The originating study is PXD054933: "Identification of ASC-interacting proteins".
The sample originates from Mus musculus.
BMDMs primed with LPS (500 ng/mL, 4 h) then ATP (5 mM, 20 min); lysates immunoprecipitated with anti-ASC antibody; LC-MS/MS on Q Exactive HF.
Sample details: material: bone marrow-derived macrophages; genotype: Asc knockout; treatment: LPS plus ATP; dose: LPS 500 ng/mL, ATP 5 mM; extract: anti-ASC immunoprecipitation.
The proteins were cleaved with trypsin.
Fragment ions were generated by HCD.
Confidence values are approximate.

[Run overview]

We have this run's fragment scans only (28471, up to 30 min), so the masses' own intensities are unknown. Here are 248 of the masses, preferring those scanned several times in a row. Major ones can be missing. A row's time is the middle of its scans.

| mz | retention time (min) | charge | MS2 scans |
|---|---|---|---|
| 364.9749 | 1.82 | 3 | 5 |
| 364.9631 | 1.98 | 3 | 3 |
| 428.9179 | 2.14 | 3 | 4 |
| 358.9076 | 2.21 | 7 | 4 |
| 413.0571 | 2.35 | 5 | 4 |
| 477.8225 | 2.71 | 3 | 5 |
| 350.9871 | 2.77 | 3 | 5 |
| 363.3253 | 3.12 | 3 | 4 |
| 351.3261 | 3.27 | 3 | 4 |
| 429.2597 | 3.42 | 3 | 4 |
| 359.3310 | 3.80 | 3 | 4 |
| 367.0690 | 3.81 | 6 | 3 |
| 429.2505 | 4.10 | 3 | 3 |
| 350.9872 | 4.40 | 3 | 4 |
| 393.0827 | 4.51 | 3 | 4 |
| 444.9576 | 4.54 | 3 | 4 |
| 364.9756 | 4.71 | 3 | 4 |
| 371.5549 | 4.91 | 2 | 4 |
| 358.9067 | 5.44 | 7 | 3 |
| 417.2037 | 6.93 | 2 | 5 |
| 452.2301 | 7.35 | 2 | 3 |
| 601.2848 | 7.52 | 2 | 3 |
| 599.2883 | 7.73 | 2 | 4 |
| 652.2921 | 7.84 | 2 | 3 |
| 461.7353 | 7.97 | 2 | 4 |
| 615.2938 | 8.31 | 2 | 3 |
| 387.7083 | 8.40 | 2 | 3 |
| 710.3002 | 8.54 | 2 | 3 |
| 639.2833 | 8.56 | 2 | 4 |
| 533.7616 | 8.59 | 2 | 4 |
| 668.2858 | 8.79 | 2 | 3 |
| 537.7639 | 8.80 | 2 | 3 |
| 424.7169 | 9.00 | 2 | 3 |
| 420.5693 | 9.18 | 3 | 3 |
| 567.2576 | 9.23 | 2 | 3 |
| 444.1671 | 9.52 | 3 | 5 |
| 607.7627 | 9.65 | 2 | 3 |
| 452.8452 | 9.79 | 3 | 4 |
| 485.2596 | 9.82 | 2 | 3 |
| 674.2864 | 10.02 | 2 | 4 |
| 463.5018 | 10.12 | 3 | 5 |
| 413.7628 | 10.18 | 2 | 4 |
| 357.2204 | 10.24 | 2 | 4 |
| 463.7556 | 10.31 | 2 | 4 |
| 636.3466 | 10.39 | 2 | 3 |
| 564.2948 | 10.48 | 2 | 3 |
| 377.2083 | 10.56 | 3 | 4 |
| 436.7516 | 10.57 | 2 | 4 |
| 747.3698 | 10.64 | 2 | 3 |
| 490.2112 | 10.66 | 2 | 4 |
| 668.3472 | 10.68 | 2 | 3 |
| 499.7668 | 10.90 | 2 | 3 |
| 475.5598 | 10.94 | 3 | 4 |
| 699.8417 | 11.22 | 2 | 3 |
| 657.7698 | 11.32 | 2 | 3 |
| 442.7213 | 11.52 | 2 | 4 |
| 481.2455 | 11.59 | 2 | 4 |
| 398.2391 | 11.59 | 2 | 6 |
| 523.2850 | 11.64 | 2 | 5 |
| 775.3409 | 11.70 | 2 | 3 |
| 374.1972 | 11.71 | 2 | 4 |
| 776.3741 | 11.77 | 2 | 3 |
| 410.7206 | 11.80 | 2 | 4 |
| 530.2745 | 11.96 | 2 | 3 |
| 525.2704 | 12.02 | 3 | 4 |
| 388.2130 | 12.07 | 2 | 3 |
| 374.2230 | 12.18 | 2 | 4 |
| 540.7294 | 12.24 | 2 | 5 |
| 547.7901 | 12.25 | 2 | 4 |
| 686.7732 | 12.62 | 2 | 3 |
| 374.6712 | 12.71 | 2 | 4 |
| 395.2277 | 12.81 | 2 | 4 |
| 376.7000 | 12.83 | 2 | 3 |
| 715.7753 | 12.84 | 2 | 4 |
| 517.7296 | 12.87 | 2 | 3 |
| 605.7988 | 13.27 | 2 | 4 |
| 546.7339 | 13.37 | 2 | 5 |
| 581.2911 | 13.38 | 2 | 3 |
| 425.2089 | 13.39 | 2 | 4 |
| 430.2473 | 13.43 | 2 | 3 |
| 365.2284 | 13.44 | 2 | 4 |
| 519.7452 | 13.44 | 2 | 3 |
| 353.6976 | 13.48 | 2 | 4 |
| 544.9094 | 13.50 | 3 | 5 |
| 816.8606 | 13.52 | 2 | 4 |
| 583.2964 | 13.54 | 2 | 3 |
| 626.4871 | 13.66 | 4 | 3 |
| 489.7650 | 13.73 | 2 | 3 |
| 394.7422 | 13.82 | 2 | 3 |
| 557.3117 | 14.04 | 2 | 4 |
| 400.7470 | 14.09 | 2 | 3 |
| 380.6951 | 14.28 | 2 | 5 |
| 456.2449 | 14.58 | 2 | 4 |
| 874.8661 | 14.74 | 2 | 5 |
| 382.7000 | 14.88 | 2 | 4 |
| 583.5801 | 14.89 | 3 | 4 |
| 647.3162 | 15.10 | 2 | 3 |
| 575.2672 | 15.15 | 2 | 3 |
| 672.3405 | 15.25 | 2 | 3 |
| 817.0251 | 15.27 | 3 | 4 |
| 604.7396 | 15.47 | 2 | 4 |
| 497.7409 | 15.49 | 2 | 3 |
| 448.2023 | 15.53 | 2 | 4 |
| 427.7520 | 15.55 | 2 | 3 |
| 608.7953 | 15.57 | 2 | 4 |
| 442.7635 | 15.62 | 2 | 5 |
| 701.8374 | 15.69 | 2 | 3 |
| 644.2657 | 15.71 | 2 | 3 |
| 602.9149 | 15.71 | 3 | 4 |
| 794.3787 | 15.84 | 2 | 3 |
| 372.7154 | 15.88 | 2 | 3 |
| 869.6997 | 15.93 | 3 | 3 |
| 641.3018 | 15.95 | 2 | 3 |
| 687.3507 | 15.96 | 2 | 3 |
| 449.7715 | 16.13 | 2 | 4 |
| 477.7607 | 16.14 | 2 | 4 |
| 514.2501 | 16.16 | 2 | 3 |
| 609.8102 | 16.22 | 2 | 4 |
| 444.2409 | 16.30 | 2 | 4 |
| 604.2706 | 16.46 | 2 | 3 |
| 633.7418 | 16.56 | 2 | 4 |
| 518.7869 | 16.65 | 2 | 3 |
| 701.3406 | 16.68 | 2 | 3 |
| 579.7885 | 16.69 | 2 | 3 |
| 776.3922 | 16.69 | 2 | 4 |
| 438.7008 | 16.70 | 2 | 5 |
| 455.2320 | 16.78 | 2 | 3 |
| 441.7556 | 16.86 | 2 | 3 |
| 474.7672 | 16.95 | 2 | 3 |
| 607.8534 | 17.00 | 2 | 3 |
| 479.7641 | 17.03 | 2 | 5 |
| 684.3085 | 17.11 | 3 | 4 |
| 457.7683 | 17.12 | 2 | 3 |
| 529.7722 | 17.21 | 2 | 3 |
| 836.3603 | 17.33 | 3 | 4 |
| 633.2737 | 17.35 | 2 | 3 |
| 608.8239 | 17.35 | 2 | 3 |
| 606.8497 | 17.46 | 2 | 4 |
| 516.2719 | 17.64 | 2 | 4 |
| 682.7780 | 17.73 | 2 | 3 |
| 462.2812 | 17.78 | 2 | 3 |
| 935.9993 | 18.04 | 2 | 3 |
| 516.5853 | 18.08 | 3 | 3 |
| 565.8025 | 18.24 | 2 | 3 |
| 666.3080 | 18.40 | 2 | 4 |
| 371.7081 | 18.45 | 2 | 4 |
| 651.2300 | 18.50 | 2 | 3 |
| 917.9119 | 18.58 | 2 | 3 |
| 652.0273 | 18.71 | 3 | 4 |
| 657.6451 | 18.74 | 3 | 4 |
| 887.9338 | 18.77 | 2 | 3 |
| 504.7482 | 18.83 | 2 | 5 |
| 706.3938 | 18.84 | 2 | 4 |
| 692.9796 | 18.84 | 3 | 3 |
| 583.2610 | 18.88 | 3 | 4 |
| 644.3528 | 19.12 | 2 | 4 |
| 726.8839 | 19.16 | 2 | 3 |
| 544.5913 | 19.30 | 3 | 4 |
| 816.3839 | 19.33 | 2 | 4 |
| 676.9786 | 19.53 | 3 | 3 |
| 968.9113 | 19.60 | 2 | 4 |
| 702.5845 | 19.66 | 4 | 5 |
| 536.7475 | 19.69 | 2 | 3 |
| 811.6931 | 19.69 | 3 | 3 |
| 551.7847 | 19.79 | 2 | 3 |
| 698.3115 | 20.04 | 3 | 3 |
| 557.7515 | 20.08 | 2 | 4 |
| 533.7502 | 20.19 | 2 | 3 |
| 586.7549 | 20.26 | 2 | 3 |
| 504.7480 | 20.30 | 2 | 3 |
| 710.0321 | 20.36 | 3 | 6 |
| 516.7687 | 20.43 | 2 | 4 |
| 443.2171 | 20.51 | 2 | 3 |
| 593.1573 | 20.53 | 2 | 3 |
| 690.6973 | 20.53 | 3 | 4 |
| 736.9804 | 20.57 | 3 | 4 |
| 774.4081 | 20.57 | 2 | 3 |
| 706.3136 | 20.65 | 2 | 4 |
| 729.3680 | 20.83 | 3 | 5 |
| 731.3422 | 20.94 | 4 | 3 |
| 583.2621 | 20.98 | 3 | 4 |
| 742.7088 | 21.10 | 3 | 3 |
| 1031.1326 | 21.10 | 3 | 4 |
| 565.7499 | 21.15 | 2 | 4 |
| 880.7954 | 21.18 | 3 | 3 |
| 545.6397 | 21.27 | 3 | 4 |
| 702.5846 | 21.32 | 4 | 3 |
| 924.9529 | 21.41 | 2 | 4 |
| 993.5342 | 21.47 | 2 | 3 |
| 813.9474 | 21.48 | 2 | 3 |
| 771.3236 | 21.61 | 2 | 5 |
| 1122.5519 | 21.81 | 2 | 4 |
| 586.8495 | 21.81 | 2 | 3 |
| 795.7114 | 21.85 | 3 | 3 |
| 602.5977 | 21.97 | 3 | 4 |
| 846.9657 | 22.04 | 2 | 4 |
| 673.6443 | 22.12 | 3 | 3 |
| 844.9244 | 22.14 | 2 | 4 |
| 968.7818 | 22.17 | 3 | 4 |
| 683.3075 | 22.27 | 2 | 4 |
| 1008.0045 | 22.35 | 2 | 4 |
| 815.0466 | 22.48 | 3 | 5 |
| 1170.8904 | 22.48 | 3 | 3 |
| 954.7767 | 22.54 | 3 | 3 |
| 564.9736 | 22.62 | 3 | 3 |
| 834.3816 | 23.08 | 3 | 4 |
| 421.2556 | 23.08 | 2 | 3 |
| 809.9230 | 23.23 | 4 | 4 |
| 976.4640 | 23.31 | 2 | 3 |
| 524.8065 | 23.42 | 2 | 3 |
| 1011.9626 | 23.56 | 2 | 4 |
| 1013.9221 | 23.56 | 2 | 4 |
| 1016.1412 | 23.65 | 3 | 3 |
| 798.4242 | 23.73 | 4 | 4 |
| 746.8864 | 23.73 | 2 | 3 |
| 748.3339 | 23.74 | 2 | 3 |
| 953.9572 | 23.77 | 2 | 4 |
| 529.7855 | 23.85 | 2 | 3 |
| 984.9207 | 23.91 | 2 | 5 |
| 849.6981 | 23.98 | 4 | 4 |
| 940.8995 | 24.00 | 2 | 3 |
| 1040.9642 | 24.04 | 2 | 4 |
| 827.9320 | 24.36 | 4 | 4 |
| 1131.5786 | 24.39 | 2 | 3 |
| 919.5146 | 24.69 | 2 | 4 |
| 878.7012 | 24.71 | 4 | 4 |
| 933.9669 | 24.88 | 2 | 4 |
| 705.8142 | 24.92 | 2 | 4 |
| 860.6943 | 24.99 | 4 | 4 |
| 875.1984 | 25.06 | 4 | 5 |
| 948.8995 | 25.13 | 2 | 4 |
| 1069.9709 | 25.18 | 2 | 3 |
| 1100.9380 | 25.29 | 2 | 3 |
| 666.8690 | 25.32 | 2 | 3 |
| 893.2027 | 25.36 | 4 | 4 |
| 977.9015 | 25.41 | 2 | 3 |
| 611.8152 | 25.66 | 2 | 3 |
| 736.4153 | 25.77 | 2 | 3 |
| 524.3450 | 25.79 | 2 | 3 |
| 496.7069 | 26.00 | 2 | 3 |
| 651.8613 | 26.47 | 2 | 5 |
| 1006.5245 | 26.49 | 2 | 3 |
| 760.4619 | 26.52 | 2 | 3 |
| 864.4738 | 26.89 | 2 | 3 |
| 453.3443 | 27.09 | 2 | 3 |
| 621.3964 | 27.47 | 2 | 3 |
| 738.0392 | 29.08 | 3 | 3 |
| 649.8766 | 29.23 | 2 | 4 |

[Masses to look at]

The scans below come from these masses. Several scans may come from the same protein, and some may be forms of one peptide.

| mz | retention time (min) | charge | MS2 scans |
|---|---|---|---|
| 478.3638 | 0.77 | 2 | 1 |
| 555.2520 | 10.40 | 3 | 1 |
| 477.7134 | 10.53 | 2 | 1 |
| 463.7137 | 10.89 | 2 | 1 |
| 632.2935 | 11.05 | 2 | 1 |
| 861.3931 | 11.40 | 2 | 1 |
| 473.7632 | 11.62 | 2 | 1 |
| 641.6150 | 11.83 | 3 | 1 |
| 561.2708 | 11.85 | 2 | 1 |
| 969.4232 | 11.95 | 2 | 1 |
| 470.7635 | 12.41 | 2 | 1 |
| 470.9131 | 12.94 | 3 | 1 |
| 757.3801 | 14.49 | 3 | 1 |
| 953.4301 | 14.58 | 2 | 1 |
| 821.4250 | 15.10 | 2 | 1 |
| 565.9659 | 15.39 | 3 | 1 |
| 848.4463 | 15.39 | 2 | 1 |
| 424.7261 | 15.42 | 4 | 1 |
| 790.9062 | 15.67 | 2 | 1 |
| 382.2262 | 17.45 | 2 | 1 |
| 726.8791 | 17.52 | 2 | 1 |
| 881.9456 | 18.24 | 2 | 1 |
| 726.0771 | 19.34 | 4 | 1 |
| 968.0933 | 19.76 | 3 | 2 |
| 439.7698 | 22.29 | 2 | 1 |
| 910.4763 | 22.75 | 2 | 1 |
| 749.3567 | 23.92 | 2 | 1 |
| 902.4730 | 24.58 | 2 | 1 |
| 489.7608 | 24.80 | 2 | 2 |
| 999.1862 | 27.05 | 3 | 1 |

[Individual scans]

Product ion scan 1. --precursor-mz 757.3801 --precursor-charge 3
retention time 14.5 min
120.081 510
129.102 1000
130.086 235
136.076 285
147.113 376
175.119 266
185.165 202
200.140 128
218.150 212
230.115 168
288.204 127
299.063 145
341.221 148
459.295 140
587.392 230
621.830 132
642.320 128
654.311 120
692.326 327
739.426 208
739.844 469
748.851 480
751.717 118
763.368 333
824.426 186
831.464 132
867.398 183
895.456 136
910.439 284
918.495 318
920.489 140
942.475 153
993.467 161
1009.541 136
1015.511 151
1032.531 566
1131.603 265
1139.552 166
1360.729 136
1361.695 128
Peaks accounted for:
ion	m/z
y1 +K	147.113
y2 +A	218.150
y5 +GAL	459.295
y6 +K	587.392
y8 +ED	831.464
y9 +S	918.495
y10 +N	1032.531
y11 +V	1131.603
y13 +TQ	1360.729
b6	692.326
b7 +A	763.368
b8 +F	910.439
b10 +TQ	1139.552
y1-H2O	129.102
y1-NH3	130.086
y2-H2O	200.140
y10-NH3	1015.511
y12-NH3(2+)	621.830
b9-H2O	993.467
precursor-NH3(3+)	751.717
int. TQ	230.115
imm. F	120.081
Interpretation: KTC[+58.0055]TTVAFTQVNSEDKGALAK
Match confidence: fairly high

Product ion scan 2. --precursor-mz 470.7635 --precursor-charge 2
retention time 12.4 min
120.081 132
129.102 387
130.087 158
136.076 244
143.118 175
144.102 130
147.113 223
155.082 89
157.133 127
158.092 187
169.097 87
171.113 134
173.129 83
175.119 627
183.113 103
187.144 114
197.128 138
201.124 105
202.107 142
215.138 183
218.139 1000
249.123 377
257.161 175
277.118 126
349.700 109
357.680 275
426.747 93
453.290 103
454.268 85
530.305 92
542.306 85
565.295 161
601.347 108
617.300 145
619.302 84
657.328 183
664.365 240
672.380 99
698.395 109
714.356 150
Peaks accounted for: none made
Interpretation: no peptide assigned

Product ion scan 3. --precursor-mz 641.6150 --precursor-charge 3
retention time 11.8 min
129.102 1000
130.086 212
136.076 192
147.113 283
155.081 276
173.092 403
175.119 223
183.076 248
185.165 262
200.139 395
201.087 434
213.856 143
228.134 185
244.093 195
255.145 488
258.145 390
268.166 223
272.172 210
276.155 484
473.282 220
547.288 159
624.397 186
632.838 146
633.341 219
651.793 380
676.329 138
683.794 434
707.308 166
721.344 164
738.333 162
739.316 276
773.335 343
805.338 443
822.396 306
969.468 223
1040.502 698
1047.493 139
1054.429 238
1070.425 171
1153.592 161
Peaks accounted for:
ion	m/z
y1 +K	147.113
y2 +E	276.155
y4 +RD	547.288
y5 +E	676.329
y8 +EEL	1047.493
y11(2+) +GM(ox)D	683.794
y13(2+) +N(deam)Q	805.338
b2 +EA	201.087
y1-H2O	129.102
y1-NH3	130.086
y2-H2O	258.145
y11-CH4SO(2+)	651.793
y12-NH3(2+)	739.316
y13-CH4SO(2+)	773.335
b2-H2O	183.076
b10-CH4SO	1070.425
a2	173.092
Interpretation: EAIN(deam)QGM(ox)DEELERDEK
Match confidence: medium
Also possible: EAINQ(deam)GM(ox)DEELERDEK [very low]

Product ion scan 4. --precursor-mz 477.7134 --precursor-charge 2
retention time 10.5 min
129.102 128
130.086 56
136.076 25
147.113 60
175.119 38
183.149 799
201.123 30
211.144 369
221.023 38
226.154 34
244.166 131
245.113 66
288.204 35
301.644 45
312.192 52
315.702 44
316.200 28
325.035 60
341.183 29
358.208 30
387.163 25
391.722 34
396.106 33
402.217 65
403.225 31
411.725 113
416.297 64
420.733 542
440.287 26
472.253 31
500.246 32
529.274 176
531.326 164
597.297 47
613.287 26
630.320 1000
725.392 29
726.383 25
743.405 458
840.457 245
Peaks accounted for: none made
Interpretation: no peptide assigned

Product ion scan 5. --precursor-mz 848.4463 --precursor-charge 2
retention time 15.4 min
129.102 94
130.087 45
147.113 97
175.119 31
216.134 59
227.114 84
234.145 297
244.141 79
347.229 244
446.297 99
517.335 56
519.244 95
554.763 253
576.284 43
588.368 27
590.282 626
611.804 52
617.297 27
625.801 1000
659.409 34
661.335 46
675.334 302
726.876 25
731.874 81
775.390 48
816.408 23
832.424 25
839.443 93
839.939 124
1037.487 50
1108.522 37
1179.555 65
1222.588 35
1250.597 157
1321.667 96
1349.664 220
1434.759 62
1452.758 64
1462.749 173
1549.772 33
Peaks accounted for:
ion	m/z
y1 +K	147.113
y2 +S	234.145
y3 +L	347.229
y4 +V	446.297
y5 +A	517.335
y6 +A	588.368
y7 +A	659.409
y14	1452.758
y14(2+)	726.876
b2 +SR	244.141
b9	1037.487
b9(2+)	519.244
b10 +A	1108.522
b10(2+)	554.763
b11 +A	1179.555
b11(2+)	590.282
b12 +A	1250.597
b12(2+)	625.801
b13 +V	1349.664
b13(2+)	675.334
b14 +L	1462.749
b14(2+)	731.874
b15 +S	1549.772
b15(2+)	775.390
y1-H2O	129.102
y1-NH3	130.087
y2-H2O	216.134
b2-NH3	227.114
a13	1321.667
a14	1434.759
precursor-H2O(2+)	839.443
precursor-NH3(2+)	839.939
Interpretation: SRPVGHC[+58.0055]LEAAAVLSK
Match confidence: fairly high

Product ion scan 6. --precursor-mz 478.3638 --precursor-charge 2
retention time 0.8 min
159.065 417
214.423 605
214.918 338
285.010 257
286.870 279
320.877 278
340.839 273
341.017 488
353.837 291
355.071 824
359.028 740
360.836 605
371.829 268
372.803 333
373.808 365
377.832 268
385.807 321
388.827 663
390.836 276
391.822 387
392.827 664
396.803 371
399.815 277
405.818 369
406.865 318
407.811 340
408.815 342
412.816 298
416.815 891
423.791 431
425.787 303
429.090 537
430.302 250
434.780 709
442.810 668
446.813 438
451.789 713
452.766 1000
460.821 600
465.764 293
Peaks accounted for: none made
Interpretation: not identified

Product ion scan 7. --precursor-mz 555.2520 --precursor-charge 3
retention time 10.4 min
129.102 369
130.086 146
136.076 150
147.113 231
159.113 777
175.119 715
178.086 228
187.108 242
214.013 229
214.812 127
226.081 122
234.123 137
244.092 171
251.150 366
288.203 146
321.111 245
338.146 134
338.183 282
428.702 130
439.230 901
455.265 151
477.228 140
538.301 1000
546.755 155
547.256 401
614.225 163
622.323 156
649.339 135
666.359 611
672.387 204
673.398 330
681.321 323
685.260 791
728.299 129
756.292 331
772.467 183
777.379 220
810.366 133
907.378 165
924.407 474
Peaks accounted for:
ion	m/z
y1 +R	175.119
y3 +TY	439.230
y4 +V	538.301
y5 +Q	666.359
b2 +IH	251.150
b3 +S	338.183
b5 +DC[+58.0055]	614.225
b6 +A	685.260
b7 +A	756.292
y5-NH3	649.339
a7	728.299
imm. Y	136.076
Interpretation: IHSDC[+58.0055]AANQQVTYR
Match confidence: fairly high

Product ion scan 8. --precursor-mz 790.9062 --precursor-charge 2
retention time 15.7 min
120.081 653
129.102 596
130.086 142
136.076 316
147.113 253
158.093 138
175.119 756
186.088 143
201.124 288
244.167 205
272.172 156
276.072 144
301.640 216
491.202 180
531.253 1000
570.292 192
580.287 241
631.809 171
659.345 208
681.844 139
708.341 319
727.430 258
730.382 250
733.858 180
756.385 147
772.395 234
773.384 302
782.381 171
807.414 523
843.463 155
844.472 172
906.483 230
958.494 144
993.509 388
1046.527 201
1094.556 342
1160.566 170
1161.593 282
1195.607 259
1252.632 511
Peaks accounted for:
ion	m/z
y5	580.287
y6 +Q	708.341
y7 +V	807.414
y8 +V	906.483
y9 +S	993.509
y10 +T	1094.556
y11 +T	1195.607
y12 +G	1252.632
b2 +VT	201.124
y13-H2O(2+)	681.844
b6-H2O	570.292
b8-H2O	756.385
precursor-NH3(2+)	782.381
imm. F	120.081
Interpretation: VTQGTTSVVQSFNRG
Match confidence: high

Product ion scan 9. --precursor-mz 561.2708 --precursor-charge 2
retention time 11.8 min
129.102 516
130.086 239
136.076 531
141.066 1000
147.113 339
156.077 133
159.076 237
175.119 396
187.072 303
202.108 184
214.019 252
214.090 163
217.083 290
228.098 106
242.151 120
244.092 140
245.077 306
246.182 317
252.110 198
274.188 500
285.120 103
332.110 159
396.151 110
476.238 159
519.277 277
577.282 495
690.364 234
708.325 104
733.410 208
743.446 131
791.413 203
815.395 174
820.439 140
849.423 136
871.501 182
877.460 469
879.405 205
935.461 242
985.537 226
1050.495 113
Peaks accounted for: none made
Interpretation: no confident match

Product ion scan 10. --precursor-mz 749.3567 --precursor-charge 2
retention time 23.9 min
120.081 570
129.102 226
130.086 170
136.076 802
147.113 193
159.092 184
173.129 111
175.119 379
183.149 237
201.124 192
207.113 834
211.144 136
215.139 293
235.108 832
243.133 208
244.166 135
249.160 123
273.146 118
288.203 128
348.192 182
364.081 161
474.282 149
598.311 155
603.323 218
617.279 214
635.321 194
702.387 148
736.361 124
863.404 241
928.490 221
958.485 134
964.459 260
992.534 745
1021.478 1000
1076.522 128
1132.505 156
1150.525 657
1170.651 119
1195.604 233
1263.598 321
Peaks accounted for:
ion	m/z
y1 +R	175.119
y2 +L	288.203
y3 +W	474.282
y4 +E	603.323
y5 +V	702.387
y6 +C[+58.0055]	863.404
y7 +T	964.459
y8 +G	1021.478
y9 +E	1150.525
y10 +L	1263.598
b2 +AY	235.108
b3 +L	348.192
y9-H2O	1132.505
a2	207.113
int. LE-CO	215.139
int. LE	243.133
imm. Y	136.076
imm. W	159.092
Interpretation: AYLEGTC[+58.0055]VEWLR
Match confidence: fairly high

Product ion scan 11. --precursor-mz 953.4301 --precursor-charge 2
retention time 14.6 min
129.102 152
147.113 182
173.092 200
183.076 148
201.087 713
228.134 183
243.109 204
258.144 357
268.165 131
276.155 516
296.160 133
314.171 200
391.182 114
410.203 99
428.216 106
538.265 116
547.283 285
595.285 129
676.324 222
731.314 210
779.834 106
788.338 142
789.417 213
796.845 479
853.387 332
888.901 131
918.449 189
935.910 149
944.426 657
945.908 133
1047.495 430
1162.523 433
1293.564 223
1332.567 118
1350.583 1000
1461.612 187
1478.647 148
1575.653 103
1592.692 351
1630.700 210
Peaks accounted for:
ion	m/z
y1 +K	147.113
y2 +E	276.155
y3 +D	391.182
y4 +R	547.283
y5 +E	676.324
y6 +L	789.417
y7 +E	918.449
y8 +E	1047.495
y9 +D	1162.523
y10 +M	1293.564
y11 +G	1350.583
y12 +Q	1478.647
y13 +N	1592.692
y13(2+)	796.845
y14(2+) +I	853.387
y15(2+) +A	888.901
b2 +EA	201.087
b3 +I	314.171
b4 +N	428.216
b14	1630.700
y1-H2O	129.102
y2-H2O	258.144
y11-H2O	1332.567
y12-NH3	1461.612
y12-NH3(2+)	731.314
y13-NH3	1575.653
y13-NH3(2+)	788.338
b2-H2O	183.076
b3-H2O	296.160
b4-H2O	410.203
b5-H2O	538.265
b6-H2O	595.285
a2	173.092
precursor-H2O(2+)	944.426
int. IN	228.134
int. NQ	243.109
Interpretation: EAINQGMDEELERDEK
Match confidence: high

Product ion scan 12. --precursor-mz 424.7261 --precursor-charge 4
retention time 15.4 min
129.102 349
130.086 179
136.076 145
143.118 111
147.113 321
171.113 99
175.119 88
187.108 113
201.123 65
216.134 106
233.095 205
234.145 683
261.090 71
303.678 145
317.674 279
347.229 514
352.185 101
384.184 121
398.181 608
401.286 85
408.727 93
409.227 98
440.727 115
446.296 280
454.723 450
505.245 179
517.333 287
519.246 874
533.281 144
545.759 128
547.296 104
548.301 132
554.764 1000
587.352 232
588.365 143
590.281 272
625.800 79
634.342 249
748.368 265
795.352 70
The same neutral mass as scan 5, in a different charge state and at about the same time. Recurring here: scan 5's b10(2+), b11(2+), b12(2+), y1, y2, y3, y4 and y5.
Peaks accounted for:
ion	m/z
y1 +K	147.113
y2 +S	234.145
y3 +L	347.229
y4 +V	446.296
y5 +A	517.333
b6	634.342
b6(2+)	317.674
b7 +C[+58.0055]	795.352
b7(2+)	398.181
b8(2+) +L	454.723
b9(2+) +E	519.246
b10(2+) +A	554.764
b11(2+) +A	590.281
b12(2+) +A	625.800
y1-H2O	129.102
y1-NH3	130.086
y2-H2O	216.134
b10-H2O(2+)	545.759
int. AV-CO	143.118
int. AV	171.113
int. LS	201.123
Interpretation: SRPVGHC[+58.0055]LEAAAVLSK
Match confidence: fairly high

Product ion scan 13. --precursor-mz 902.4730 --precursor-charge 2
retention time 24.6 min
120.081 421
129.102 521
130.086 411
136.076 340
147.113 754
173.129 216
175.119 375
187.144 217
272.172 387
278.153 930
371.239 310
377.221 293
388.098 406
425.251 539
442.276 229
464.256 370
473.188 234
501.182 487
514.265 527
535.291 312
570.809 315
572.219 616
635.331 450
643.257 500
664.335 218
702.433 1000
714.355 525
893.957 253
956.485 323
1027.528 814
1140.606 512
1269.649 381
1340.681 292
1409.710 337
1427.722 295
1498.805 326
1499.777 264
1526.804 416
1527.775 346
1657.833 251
Peaks accounted for:
ion	m/z
y1 +K	147.113
y2 +M	278.153
y3 +V	377.221
y4 +S	464.256
y5 +A	535.291
y6 +E	664.335
b3 +TIR	371.239
b6 +PMD	714.355
b8 +IE	956.485
b9 +A	1027.528
b9(2+)	514.265
b10 +I	1140.606
b10(2+)	570.809
b11 +E	1269.649
b11(2+)	635.331
b12 +A	1340.681
b13 +S	1427.722
b14 +V	1526.804
b15 +M	1657.833
y1-H2O	129.102
y1-NH3	130.086
b13-H2O	1409.710
a2	187.144
precursor-NH3(2+)	893.957
Interpretation: TIRPMDIEAIEASVMK
Match confidence: high

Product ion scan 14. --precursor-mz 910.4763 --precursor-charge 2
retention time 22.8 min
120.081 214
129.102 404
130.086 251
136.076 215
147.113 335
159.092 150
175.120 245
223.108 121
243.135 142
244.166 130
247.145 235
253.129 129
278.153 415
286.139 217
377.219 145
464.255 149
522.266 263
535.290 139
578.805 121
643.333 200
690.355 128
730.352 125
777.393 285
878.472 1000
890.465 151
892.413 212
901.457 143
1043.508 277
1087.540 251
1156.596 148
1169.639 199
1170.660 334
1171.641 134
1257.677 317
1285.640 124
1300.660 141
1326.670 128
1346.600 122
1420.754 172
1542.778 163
Against scan 13, this peptide measures about 16.01 Da heavier. The peaks in common include scan 13's y1, y2, y3, y4 and y5. Shifted by that mass, divided by the ion's charge: scan 13's b6 to 730.352, b9(2+) to 522.266, b10 to 1156.596, b10(2+) to 578.805, b11 to 1285.640.
Peaks accounted for:
ion	m/z
y1 +K	147.113
y2 +M	278.153
y3 +V	377.219
y4 +S	464.255
y5 +A	535.290
b6	730.352
b9 +IEA	1043.508
b9(2+)	522.266
b10 +I	1156.596
b10(2+)	578.805
b11 +E	1285.640
b11(2+)	643.333
b14 +ASV	1542.778
y1-H2O	129.102
y1-NH3	130.086
precursor-CH4SO(2+)	878.472
precursor-H2O(2+)	901.457
Interpretation: TIRPM(ox)DIEAIEASVMK
Match confidence: fairly high

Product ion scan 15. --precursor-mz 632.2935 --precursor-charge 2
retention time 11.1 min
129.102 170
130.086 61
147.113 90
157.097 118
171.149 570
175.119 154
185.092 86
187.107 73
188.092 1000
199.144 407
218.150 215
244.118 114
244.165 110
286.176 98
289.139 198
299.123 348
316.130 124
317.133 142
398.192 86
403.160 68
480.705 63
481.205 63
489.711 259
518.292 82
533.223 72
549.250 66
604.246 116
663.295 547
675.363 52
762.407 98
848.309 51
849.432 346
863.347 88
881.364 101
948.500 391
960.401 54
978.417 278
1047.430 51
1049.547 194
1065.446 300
Peaks accounted for:
ion	m/z
y1 +K	147.113
y2 +A	218.150
y5 +SED	549.250
y6 +N	663.295
y7 +W(diox)	881.364
y8 +P	978.417
y8(2+)	489.711
y9 +S	1065.446
y9(2+)	533.223
b2 +VV	199.144
b3 +S	286.176
y1-H2O	129.102
y1-NH3	130.086
y7-H2O	863.347
y8-H2O	960.401
y8-H2O(2+)	480.705
y9-H2O	1047.430
a2	171.149
int. SP-CO	157.097
int. SP	185.092
int. VS	187.107
int. PW(diox)	316.130
int. SPW(diox)	403.160
y8-H2O(2+) M+1	481.205
Interpretation: VVSPW(diox)NSEDAK
Match confidence: fairly high

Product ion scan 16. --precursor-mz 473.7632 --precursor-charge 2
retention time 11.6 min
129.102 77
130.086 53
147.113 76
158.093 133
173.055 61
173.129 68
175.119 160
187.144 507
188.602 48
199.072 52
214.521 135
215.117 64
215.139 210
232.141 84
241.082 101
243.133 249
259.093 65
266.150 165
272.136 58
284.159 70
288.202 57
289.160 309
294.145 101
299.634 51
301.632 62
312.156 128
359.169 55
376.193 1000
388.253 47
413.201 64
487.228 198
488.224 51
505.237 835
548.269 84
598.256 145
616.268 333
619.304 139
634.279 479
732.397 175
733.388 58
Peaks accounted for: none made
Interpretation: none found

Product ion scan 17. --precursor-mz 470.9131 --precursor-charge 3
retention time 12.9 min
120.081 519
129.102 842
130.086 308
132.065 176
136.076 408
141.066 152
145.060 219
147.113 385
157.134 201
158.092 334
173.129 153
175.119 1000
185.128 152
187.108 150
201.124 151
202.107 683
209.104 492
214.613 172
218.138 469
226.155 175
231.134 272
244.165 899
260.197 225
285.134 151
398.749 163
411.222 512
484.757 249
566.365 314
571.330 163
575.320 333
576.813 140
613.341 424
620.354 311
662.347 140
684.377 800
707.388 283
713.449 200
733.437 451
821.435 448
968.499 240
Peaks accounted for:
ion	m/z
y1 +R	175.119
y5	613.341
y6 +A	684.377
y7 +H	821.435
y7(2+)	411.222
y8 +F	968.499
y8(2+)	484.757
y10(2+) +AL	576.813
y12(2+) +GN	662.347
b2 +SG	145.060
y1-NH3	158.092
imm. F	120.081
Interpretation: SGNALFHASTLHR
Match confidence: high

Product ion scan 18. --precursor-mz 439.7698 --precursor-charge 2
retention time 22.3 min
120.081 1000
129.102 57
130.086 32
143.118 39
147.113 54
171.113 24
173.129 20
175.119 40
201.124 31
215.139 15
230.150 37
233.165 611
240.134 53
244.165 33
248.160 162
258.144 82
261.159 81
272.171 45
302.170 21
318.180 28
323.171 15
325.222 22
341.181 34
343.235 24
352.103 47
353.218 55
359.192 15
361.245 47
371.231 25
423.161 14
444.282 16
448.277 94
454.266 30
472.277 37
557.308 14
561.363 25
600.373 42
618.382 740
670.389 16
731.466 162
Peaks accounted for:
ion	m/z
y1 +K	147.113
y2 +T	248.160
y3 +L	361.245
y4 +S	448.277
y5 +L	561.363
y6 +G	618.382
y7 +L	731.466
b2 +FL	261.159
b3 +G	318.180
y1-H2O	129.102
y1-NH3	130.086
y2-H2O	230.150
y3-H2O	343.235
y6-H2O	600.373
a2	233.165
int. LG-CO	143.118
int. LG	171.113
int. LS-CO	173.129
int. LS	201.124
int. LT	215.139
int. GLS-H2O	240.134
int. GLS	258.144
int. SLT	302.170
int. LGLS	371.231
imm. F	120.081
Interpretation: FLGLSLTK
Match confidence: fairly high

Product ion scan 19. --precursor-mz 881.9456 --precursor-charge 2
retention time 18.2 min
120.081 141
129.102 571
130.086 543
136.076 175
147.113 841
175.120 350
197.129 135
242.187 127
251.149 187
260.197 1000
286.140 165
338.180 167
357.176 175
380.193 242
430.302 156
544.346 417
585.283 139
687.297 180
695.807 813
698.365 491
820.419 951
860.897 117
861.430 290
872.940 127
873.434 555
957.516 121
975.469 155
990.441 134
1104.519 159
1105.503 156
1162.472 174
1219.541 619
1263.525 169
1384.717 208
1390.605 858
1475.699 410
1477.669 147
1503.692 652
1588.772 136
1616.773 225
Peaks accounted for:
ion	m/z
y1 +K	147.113
y2 +I	260.197
y4 +GI	430.302
y5 +N	544.346
b5	585.283
b6 +I	698.365
b7 +Y	861.430
b8 +N	975.469
b9 +E	1104.519
b10 +D	1219.541
b12 +NG	1390.605
b12(2+)	695.807
b13 +I	1503.692
b14 +I	1616.773
y1-H2O	129.102
y1-NH3	130.086
y2-H2O	242.187
y14-H2O	1588.772
b12-NH3(2+)	687.297
a13	1475.699
precursor-H2O(2+)	872.940
precursor-NH3(2+)	873.434
imm. Y	136.076
Interpretation: RGPC[+58.0055]IIYNEDNGIIK
Match confidence: fairly high

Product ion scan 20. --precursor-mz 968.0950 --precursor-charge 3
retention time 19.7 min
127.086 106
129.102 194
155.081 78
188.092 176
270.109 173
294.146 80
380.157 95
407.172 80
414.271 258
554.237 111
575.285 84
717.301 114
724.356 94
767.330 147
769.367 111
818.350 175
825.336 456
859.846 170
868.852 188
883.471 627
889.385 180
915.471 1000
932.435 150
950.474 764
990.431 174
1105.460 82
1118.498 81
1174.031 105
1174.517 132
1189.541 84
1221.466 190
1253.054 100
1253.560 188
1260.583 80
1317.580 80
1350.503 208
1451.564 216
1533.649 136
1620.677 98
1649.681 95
Peaks accounted for:
ion	m/z
y4	414.271
y5 +C[+58.0055]	575.285
y7 +GH	769.367
y8 +Y	932.435
y9 +W	1118.498
y10 +A	1189.541
y11 +A	1260.583
y21(2+)	1174.031
y23(2+) +SA	1253.054
b2 +GP	155.081
b3 +N[+0.9840]	270.109
y1-H2O	129.102
b5-H2O	380.157
b15-NH3	1317.580
a2	127.086
int. WYG	407.172
y23(2+) M+1	1253.560
Interpretation: GPN[+0.9840]GASAGVAAQHSQC[+58.0055]FAAWYGHC[+58.0055]PGLK
Match confidence: medium

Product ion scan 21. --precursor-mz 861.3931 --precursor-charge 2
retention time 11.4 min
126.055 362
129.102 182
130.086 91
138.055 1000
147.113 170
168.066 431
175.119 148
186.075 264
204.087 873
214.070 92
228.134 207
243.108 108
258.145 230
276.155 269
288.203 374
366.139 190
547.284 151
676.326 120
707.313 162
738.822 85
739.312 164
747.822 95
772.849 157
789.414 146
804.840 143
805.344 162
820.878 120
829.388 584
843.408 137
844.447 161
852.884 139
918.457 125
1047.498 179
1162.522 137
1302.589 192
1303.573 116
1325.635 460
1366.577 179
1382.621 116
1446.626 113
Against scan 11, the neutral mass is about 184.07 Da lighter. The peaks in common include that scan's y1, y2, y4, y5, y6, y7, y8 and y9. Moved by the same mass: that scan's b14 to 1446.626 (b12 here).
Peaks accounted for:
ion	m/z
y1 +K	147.113
y2 +E	276.155
y4 +RD	547.284
y5 +E	676.326
y6 +L	789.414
y7 +E	918.457
y8 +E	1047.498
y9 +D	1162.522
y11 +GM(ox)	1366.577
y12(2+) +Q	747.822
y13(2+) +N	804.840
b2 +IN	228.134
b12	1446.626
y1-H2O	129.102
y1-NH3	130.086
y2-H2O	258.145
y11-CH4SO	1302.589
y12-H2O(2+)	738.822
y12-NH3(2+)	739.312
y13-CH4SO(2+)	772.849
b12-CH4SO	1382.621
precursor-CH4SO(2+)	829.388
y13(2+) M+1	805.344
Interpretation: INQGM(ox)DEELERDEK
Match confidence: fairly high

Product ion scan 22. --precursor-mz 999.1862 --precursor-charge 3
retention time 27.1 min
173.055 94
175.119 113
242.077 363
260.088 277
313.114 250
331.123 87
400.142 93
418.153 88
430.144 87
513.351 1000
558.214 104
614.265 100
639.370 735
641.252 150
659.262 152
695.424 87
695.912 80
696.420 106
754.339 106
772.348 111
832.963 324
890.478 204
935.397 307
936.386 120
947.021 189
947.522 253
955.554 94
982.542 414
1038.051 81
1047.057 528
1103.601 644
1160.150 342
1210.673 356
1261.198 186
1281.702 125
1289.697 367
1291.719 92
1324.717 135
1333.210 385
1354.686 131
Peaks accounted for:
ion	m/z
y1 +R	175.119
y4 +KPL	513.351
y11(2+)	639.370
y12(2+) +L	695.912
y14(2+) +C[+58.0055]I	832.963
y15(2+) +D	890.478
y16(2+) +L	947.021
y17(2+) +A	982.542
y18(2+) +E	1047.057
y19(2+) +L	1103.601
y20(2+) +L	1160.150
y21(2+) +T	1210.673
y22(2+) +T	1261.198
y23(2+) +G	1289.697
y24(2+) +S	1333.210
b2 +DG	173.055
b3 +S	260.088
b4 +A	331.123
b5 +S	418.153
b26(2+)	1354.686
y18-H2O(2+)	1038.051
y24-NH3(2+)	1324.717
b3-H2O	242.077
b4-H2O	313.114
b5-H2O	400.142
b7-H2O	558.214
b8-H2O	659.262
b9-H2O	772.348
y12(2+) M+1	696.420
y16(2+) M+1	947.522
Interpretation: DGSASGTTLLEALDC[+58.0055]ILPPTRPTDKPLR
Match confidence: fairly high

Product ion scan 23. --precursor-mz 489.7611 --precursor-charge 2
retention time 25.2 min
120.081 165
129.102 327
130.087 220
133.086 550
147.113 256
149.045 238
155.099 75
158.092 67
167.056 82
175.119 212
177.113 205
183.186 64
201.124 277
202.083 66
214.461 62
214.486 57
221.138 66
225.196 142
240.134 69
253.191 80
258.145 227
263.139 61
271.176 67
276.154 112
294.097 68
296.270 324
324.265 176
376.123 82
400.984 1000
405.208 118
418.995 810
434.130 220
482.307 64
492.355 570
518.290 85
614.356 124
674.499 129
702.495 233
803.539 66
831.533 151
Peaks accounted for: none made
Interpretation: no peptide assigned

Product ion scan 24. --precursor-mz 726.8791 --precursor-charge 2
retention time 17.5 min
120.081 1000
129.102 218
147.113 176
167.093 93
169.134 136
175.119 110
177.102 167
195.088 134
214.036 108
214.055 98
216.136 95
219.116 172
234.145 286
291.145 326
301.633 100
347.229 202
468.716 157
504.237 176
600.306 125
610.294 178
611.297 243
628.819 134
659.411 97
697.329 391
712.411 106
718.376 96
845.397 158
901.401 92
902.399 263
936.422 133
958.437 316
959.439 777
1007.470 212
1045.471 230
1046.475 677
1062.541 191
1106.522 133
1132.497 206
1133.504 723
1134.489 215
Compared with scan 12, the neutral mass is about 243.13 Da lighter. Shared peaks include that scan's y1, y2 and y3. Moved by the same mass, divided by the ion's charge: that scan's b11(2+) to 468.716 (b9(2+) here), b12(2+) to 504.237 (b10(2+) here).
Peaks accounted for:
ion	m/z
y1 +K	147.113
y2 +S	234.145
y3 +L	347.229
y7	659.411
y10 +C[+58.0055]LE	1062.541
y11(2+) +H	600.306
y12(2+) +G	628.819
b9	936.422
b9(2+)	468.716
b10 +A	1007.470
b10(2+)	504.237
b11 +V	1106.522
y1-H2O	129.102
y2-H2O	216.136
a2	169.134
precursor-NH3(2+)	718.376
Interpretation: PVGHC[+58.0055]LEAAAVLSK
Match confidence: fairly high

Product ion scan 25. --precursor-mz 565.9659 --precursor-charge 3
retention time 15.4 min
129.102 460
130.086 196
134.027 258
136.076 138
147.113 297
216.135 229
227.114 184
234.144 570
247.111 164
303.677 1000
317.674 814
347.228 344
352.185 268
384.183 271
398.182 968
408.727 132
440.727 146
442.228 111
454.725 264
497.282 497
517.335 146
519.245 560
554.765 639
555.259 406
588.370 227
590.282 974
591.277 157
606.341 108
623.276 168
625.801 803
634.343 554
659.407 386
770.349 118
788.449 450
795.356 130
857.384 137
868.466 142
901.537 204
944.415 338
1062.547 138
The same neutral mass as scan 12, at another charge and at about the same time. Shared peaks include scan 12's b9(2+), b10(2+), b11(2+), b12(2+), y1, y2, y3 and y5.
Peaks accounted for:
ion	m/z
y1 +K	147.113
y2 +S	234.144
y3 +L	347.228
y5 +AV	517.335
y6 +A	588.370
y7 +A	659.407
y8 +E	788.449
y9 +L	901.537
y10 +C[+58.0055]	1062.547
b5	497.282
b6 +H	634.343
b6(2+)	317.674
b7 +C[+58.0055]	795.356
b7(2+)	398.182
b8(2+) +L	454.725
b9(2+) +E	519.245
b10(2+) +A	554.765
b11(2+) +A	590.282
b12(2+) +A	625.801
y1-H2O	129.102
y1-NH3	130.086
y2-H2O	216.135
b2-NH3	227.114
Interpretation: SRPVGHC[+58.0055]LEAAAVLSK
Match confidence: fairly high

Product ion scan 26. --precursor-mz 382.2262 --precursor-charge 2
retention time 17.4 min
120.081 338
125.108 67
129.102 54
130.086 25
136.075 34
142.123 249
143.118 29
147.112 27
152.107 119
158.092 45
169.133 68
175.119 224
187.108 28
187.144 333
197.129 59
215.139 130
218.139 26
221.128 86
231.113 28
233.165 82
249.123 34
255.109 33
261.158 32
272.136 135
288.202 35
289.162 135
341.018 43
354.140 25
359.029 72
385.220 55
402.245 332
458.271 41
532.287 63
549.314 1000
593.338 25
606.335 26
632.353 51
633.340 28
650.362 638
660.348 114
Peaks accounted for: none made
Interpretation: not identified

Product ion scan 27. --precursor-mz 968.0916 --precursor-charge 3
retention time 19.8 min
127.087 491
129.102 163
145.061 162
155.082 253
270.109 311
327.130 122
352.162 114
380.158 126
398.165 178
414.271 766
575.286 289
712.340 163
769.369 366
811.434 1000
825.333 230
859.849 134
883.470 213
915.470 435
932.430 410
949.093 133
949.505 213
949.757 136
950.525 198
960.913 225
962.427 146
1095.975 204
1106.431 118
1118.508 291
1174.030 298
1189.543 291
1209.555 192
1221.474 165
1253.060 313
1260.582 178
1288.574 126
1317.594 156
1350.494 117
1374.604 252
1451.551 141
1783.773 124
Peaks accounted for:
ion	m/z
y4	414.271
y5 +C[+58.0055]	575.286
y7 +GH	769.369
y8 +Y	932.430
y9 +W	1118.508
y10 +A	1189.543
y11 +A	1260.582
y15	1783.773
y16(2+) +H	960.913
y21(2+)	1174.030
y22(2+) +A	1209.555
y23(2+) +S	1253.060
y24(2+) +A	1288.574
y26(2+) +N[+0.9840]G	1374.604
y27(3+) +P	949.093
b2 +GP	155.082
b3 +N[+0.9840]	270.109
b4 +G	327.130
b5 +A	398.165
b22(2+)	1095.975
y1-H2O	129.102
b5-H2O	380.158
b15-NH3	1317.594
a2	127.087
precursor-NH3(3+)	962.427
Interpretation: GPN[+0.9840]GASAGVAAQHSQC[+58.0055]FAAWYGHC[+58.0055]PGLK
Match confidence: fairly high

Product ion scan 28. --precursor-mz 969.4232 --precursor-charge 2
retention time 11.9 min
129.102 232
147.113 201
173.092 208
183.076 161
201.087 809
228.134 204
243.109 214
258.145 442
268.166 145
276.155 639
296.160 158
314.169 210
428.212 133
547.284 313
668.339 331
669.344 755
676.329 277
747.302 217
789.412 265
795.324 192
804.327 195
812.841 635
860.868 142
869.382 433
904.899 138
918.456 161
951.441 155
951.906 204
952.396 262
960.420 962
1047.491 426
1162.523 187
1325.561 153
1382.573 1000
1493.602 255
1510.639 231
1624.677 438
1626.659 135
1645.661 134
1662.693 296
Against scan 11, the neutral mass is about 31.99 Da heavier. The peaks in common include that scan's y1, y2, y4, y5, y6, y7, y8 and y9. Shifted by that mass: scan 11's b14 to 1662.693, y10 to 1325.561, y11 to 1382.573, y12 to 1510.639, y13 to 1624.677.
Peaks accounted for:
ion	m/z
y1 +K	147.113
y2 +E	276.155
y4 +RD	547.284
y5 +E	676.329
y6 +L	789.412
y7 +E	918.456
y8 +E	1047.491
y9 +D	1162.523
y10 +M(diox)	1325.561
y11 +G	1382.573
y12 +Q	1510.639
y13 +N	1624.677
y13(2+)	812.841
y14(2+) +I	869.382
y15(2+) +A	904.899
b2 +EA	201.087
b3 +I	314.169
b4 +N	428.212
b14	1662.693
y1-H2O	129.102
y2-H2O	258.145
y12-NH3	1493.602
y12-NH3(2+)	747.302
y13-NH3(2+)	804.327
y14-NH3(2+)	860.868
b2-H2O	183.076
b3-H2O	296.160
b14-NH3	1645.661
a2	173.092
precursor-H2O(2+)	960.420
int. IN	228.134
int. NQ	243.109
Interpretation: EAINQGM(diox)DEELERDEK
Match confidence: fairly high

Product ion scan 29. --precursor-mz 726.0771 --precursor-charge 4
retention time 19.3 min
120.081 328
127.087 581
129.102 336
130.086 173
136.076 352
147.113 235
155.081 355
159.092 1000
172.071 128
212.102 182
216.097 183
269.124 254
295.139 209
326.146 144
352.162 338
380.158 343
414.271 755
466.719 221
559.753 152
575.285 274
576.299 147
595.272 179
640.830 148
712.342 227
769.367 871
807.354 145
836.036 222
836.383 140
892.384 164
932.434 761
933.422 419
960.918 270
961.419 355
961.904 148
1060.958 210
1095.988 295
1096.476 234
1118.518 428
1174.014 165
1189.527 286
Against scan 27, this peptide measures about 0.97 Da lighter. The peaks in common include scan 27's b2, y4, y5, y7, y8, y10, y16(2+) and y21(2+).
Peaks accounted for:
ion	m/z
y1 +K	147.113
y4 +PGL	414.271
y5 +C[+58.0055]	575.285
y6 +H	712.342
y7 +G	769.367
y8 +Y	932.434
y8(2+)	466.719
y9(2+) +W	559.753
y10 +A	1189.527
y10(2+)	595.272
y16(2+)	960.918
y19(2+) +AAQ	1095.988
y21(2+) +GV	1174.014
b2 +GP	155.081
b3 +N	269.124
b4 +G	326.146
b13	1118.518
b19(2+)	892.384
y1-H2O	129.102
y1-NH3	130.086
b5-NH3	380.158
b11-NH3	836.383
a2	127.087
int. NG	172.071
int. PN	212.102
int. SQ	216.097
imm. F	120.081
imm. Y	136.076
imm. W	159.092
y16(2+) M+1	961.419
Interpretation: GPNGASAGVAAQHSQC[+58.0055]FAAWYGHC[+58.0055]PGLK
Match confidence: fairly high

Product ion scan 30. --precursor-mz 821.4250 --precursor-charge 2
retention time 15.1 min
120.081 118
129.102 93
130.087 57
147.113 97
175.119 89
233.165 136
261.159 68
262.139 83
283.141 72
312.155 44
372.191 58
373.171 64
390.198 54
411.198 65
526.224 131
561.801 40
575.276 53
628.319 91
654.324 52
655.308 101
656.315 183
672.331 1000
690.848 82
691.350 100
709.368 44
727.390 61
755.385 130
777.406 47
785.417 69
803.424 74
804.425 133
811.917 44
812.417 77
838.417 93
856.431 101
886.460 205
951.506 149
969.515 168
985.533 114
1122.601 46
Peaks accounted for: none made
Interpretation: none found

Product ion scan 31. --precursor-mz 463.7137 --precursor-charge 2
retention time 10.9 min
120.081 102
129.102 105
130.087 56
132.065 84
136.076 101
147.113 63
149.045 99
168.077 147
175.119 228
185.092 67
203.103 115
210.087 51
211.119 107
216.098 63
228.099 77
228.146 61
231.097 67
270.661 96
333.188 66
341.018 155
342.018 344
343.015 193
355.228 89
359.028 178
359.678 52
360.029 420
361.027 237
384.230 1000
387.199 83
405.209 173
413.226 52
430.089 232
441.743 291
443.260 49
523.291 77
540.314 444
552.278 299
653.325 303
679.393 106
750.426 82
Peaks accounted for:
ion	m/z
y1 +R	175.119
y3 +TE	405.209
y4 +F	552.278
y5 +T	653.325
y3-H2O	387.199
imm. F	120.081
Interpretation: DGTTFTER
Match confidence: high

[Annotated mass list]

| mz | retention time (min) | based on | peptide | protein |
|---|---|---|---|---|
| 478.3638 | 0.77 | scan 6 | unknown | - |
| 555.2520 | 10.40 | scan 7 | IHSDC[+58.0055]AANQQVTYR | DSG1 of Homo sapiens, a contaminant |
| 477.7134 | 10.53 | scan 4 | unknown | - |
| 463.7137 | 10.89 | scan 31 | DGTTFTER | Acod1 |
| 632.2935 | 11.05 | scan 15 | VVSPW(diox)NSEDAK | Pdhb |
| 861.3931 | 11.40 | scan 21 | INQGM(ox)DEELERDEK | Pdhb |
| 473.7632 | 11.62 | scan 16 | unknown | - |
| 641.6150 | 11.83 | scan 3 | EAIN(deam)QGM(ox)DEELERDEK (site uncertain) | Pdhb |
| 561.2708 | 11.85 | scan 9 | unknown | - |
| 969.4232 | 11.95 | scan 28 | EAINQGM(diox)DEELERDEK | Pdhb |
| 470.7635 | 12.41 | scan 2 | unknown | - |
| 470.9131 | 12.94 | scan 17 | SGNALFHASTLHR | Eif3a |
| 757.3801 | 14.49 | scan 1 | KTC[+58.0055]TTVAFTQVNSEDKGALAK | Rpl7a |
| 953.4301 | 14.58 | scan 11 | EAINQGMDEELERDEK | Pdhb |
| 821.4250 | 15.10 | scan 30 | unknown | - |
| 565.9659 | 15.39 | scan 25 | SRPVGHC[+58.0055]LEAAAVLSK | Pdhb |
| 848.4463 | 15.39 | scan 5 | SRPVGHC[+58.0055]LEAAAVLSK | Pdhb |
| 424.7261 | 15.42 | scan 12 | SRPVGHC[+58.0055]LEAAAVLSK | Pdhb |
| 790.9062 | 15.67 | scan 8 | VTQGTTSVVQSFNRG | - |
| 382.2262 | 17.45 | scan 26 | unknown | - |
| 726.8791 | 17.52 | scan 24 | PVGHC[+58.0055]LEAAAVLSK | Pdhb |
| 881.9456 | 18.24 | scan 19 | RGPC[+58.0055]IIYNEDNGIIK | Rpl4 |
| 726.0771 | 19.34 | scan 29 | GPNGASAGVAAQHSQC[+58.0055]FAAWYGHC[+58.0055]PGLK | Pdhb |
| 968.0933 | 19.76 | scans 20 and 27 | GPN[+0.9840]GASAGVAAQHSQC[+58.0055]FAAWYGHC[+58.0055]PGLK | Pdhb |
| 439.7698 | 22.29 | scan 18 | FLGLSLTK | Acod1 |
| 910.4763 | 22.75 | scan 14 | TIRPM(ox)DIEAIEASVMK | Pdhb |
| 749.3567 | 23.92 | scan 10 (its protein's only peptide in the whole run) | AYLEGTC[+58.0055]VEWLR | H2-K1 (or a close relative) (rests on one peptide) |
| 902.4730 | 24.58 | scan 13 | TIRPMDIEAIEASVMK | Pdhb |
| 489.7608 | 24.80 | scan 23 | unknown | - |
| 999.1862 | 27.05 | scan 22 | DGSASGTTLLEALDC[+58.0055]ILPPTRPTDKPLR | Eef1a1 |

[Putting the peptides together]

- Scans 3, 5, 11, 12, 13, 14, 15, 21, 24, 25, 27, 28 and 29: 7 peptides of Pyruvate dehydrogenase E1 component subunit beta, mitochondrial (Pdhb, Q9D051). These scans cover residues 37-52, 146-184, 243-258 and 270-285 of its 359 residues. Scan 20 may belong here too.
- Scans 18 and 31: 2 peptides of Cis-aconitate decarboxylase (Acod1, P54987). These scans cover residues 176-183 and 395-402 of its 488 residues.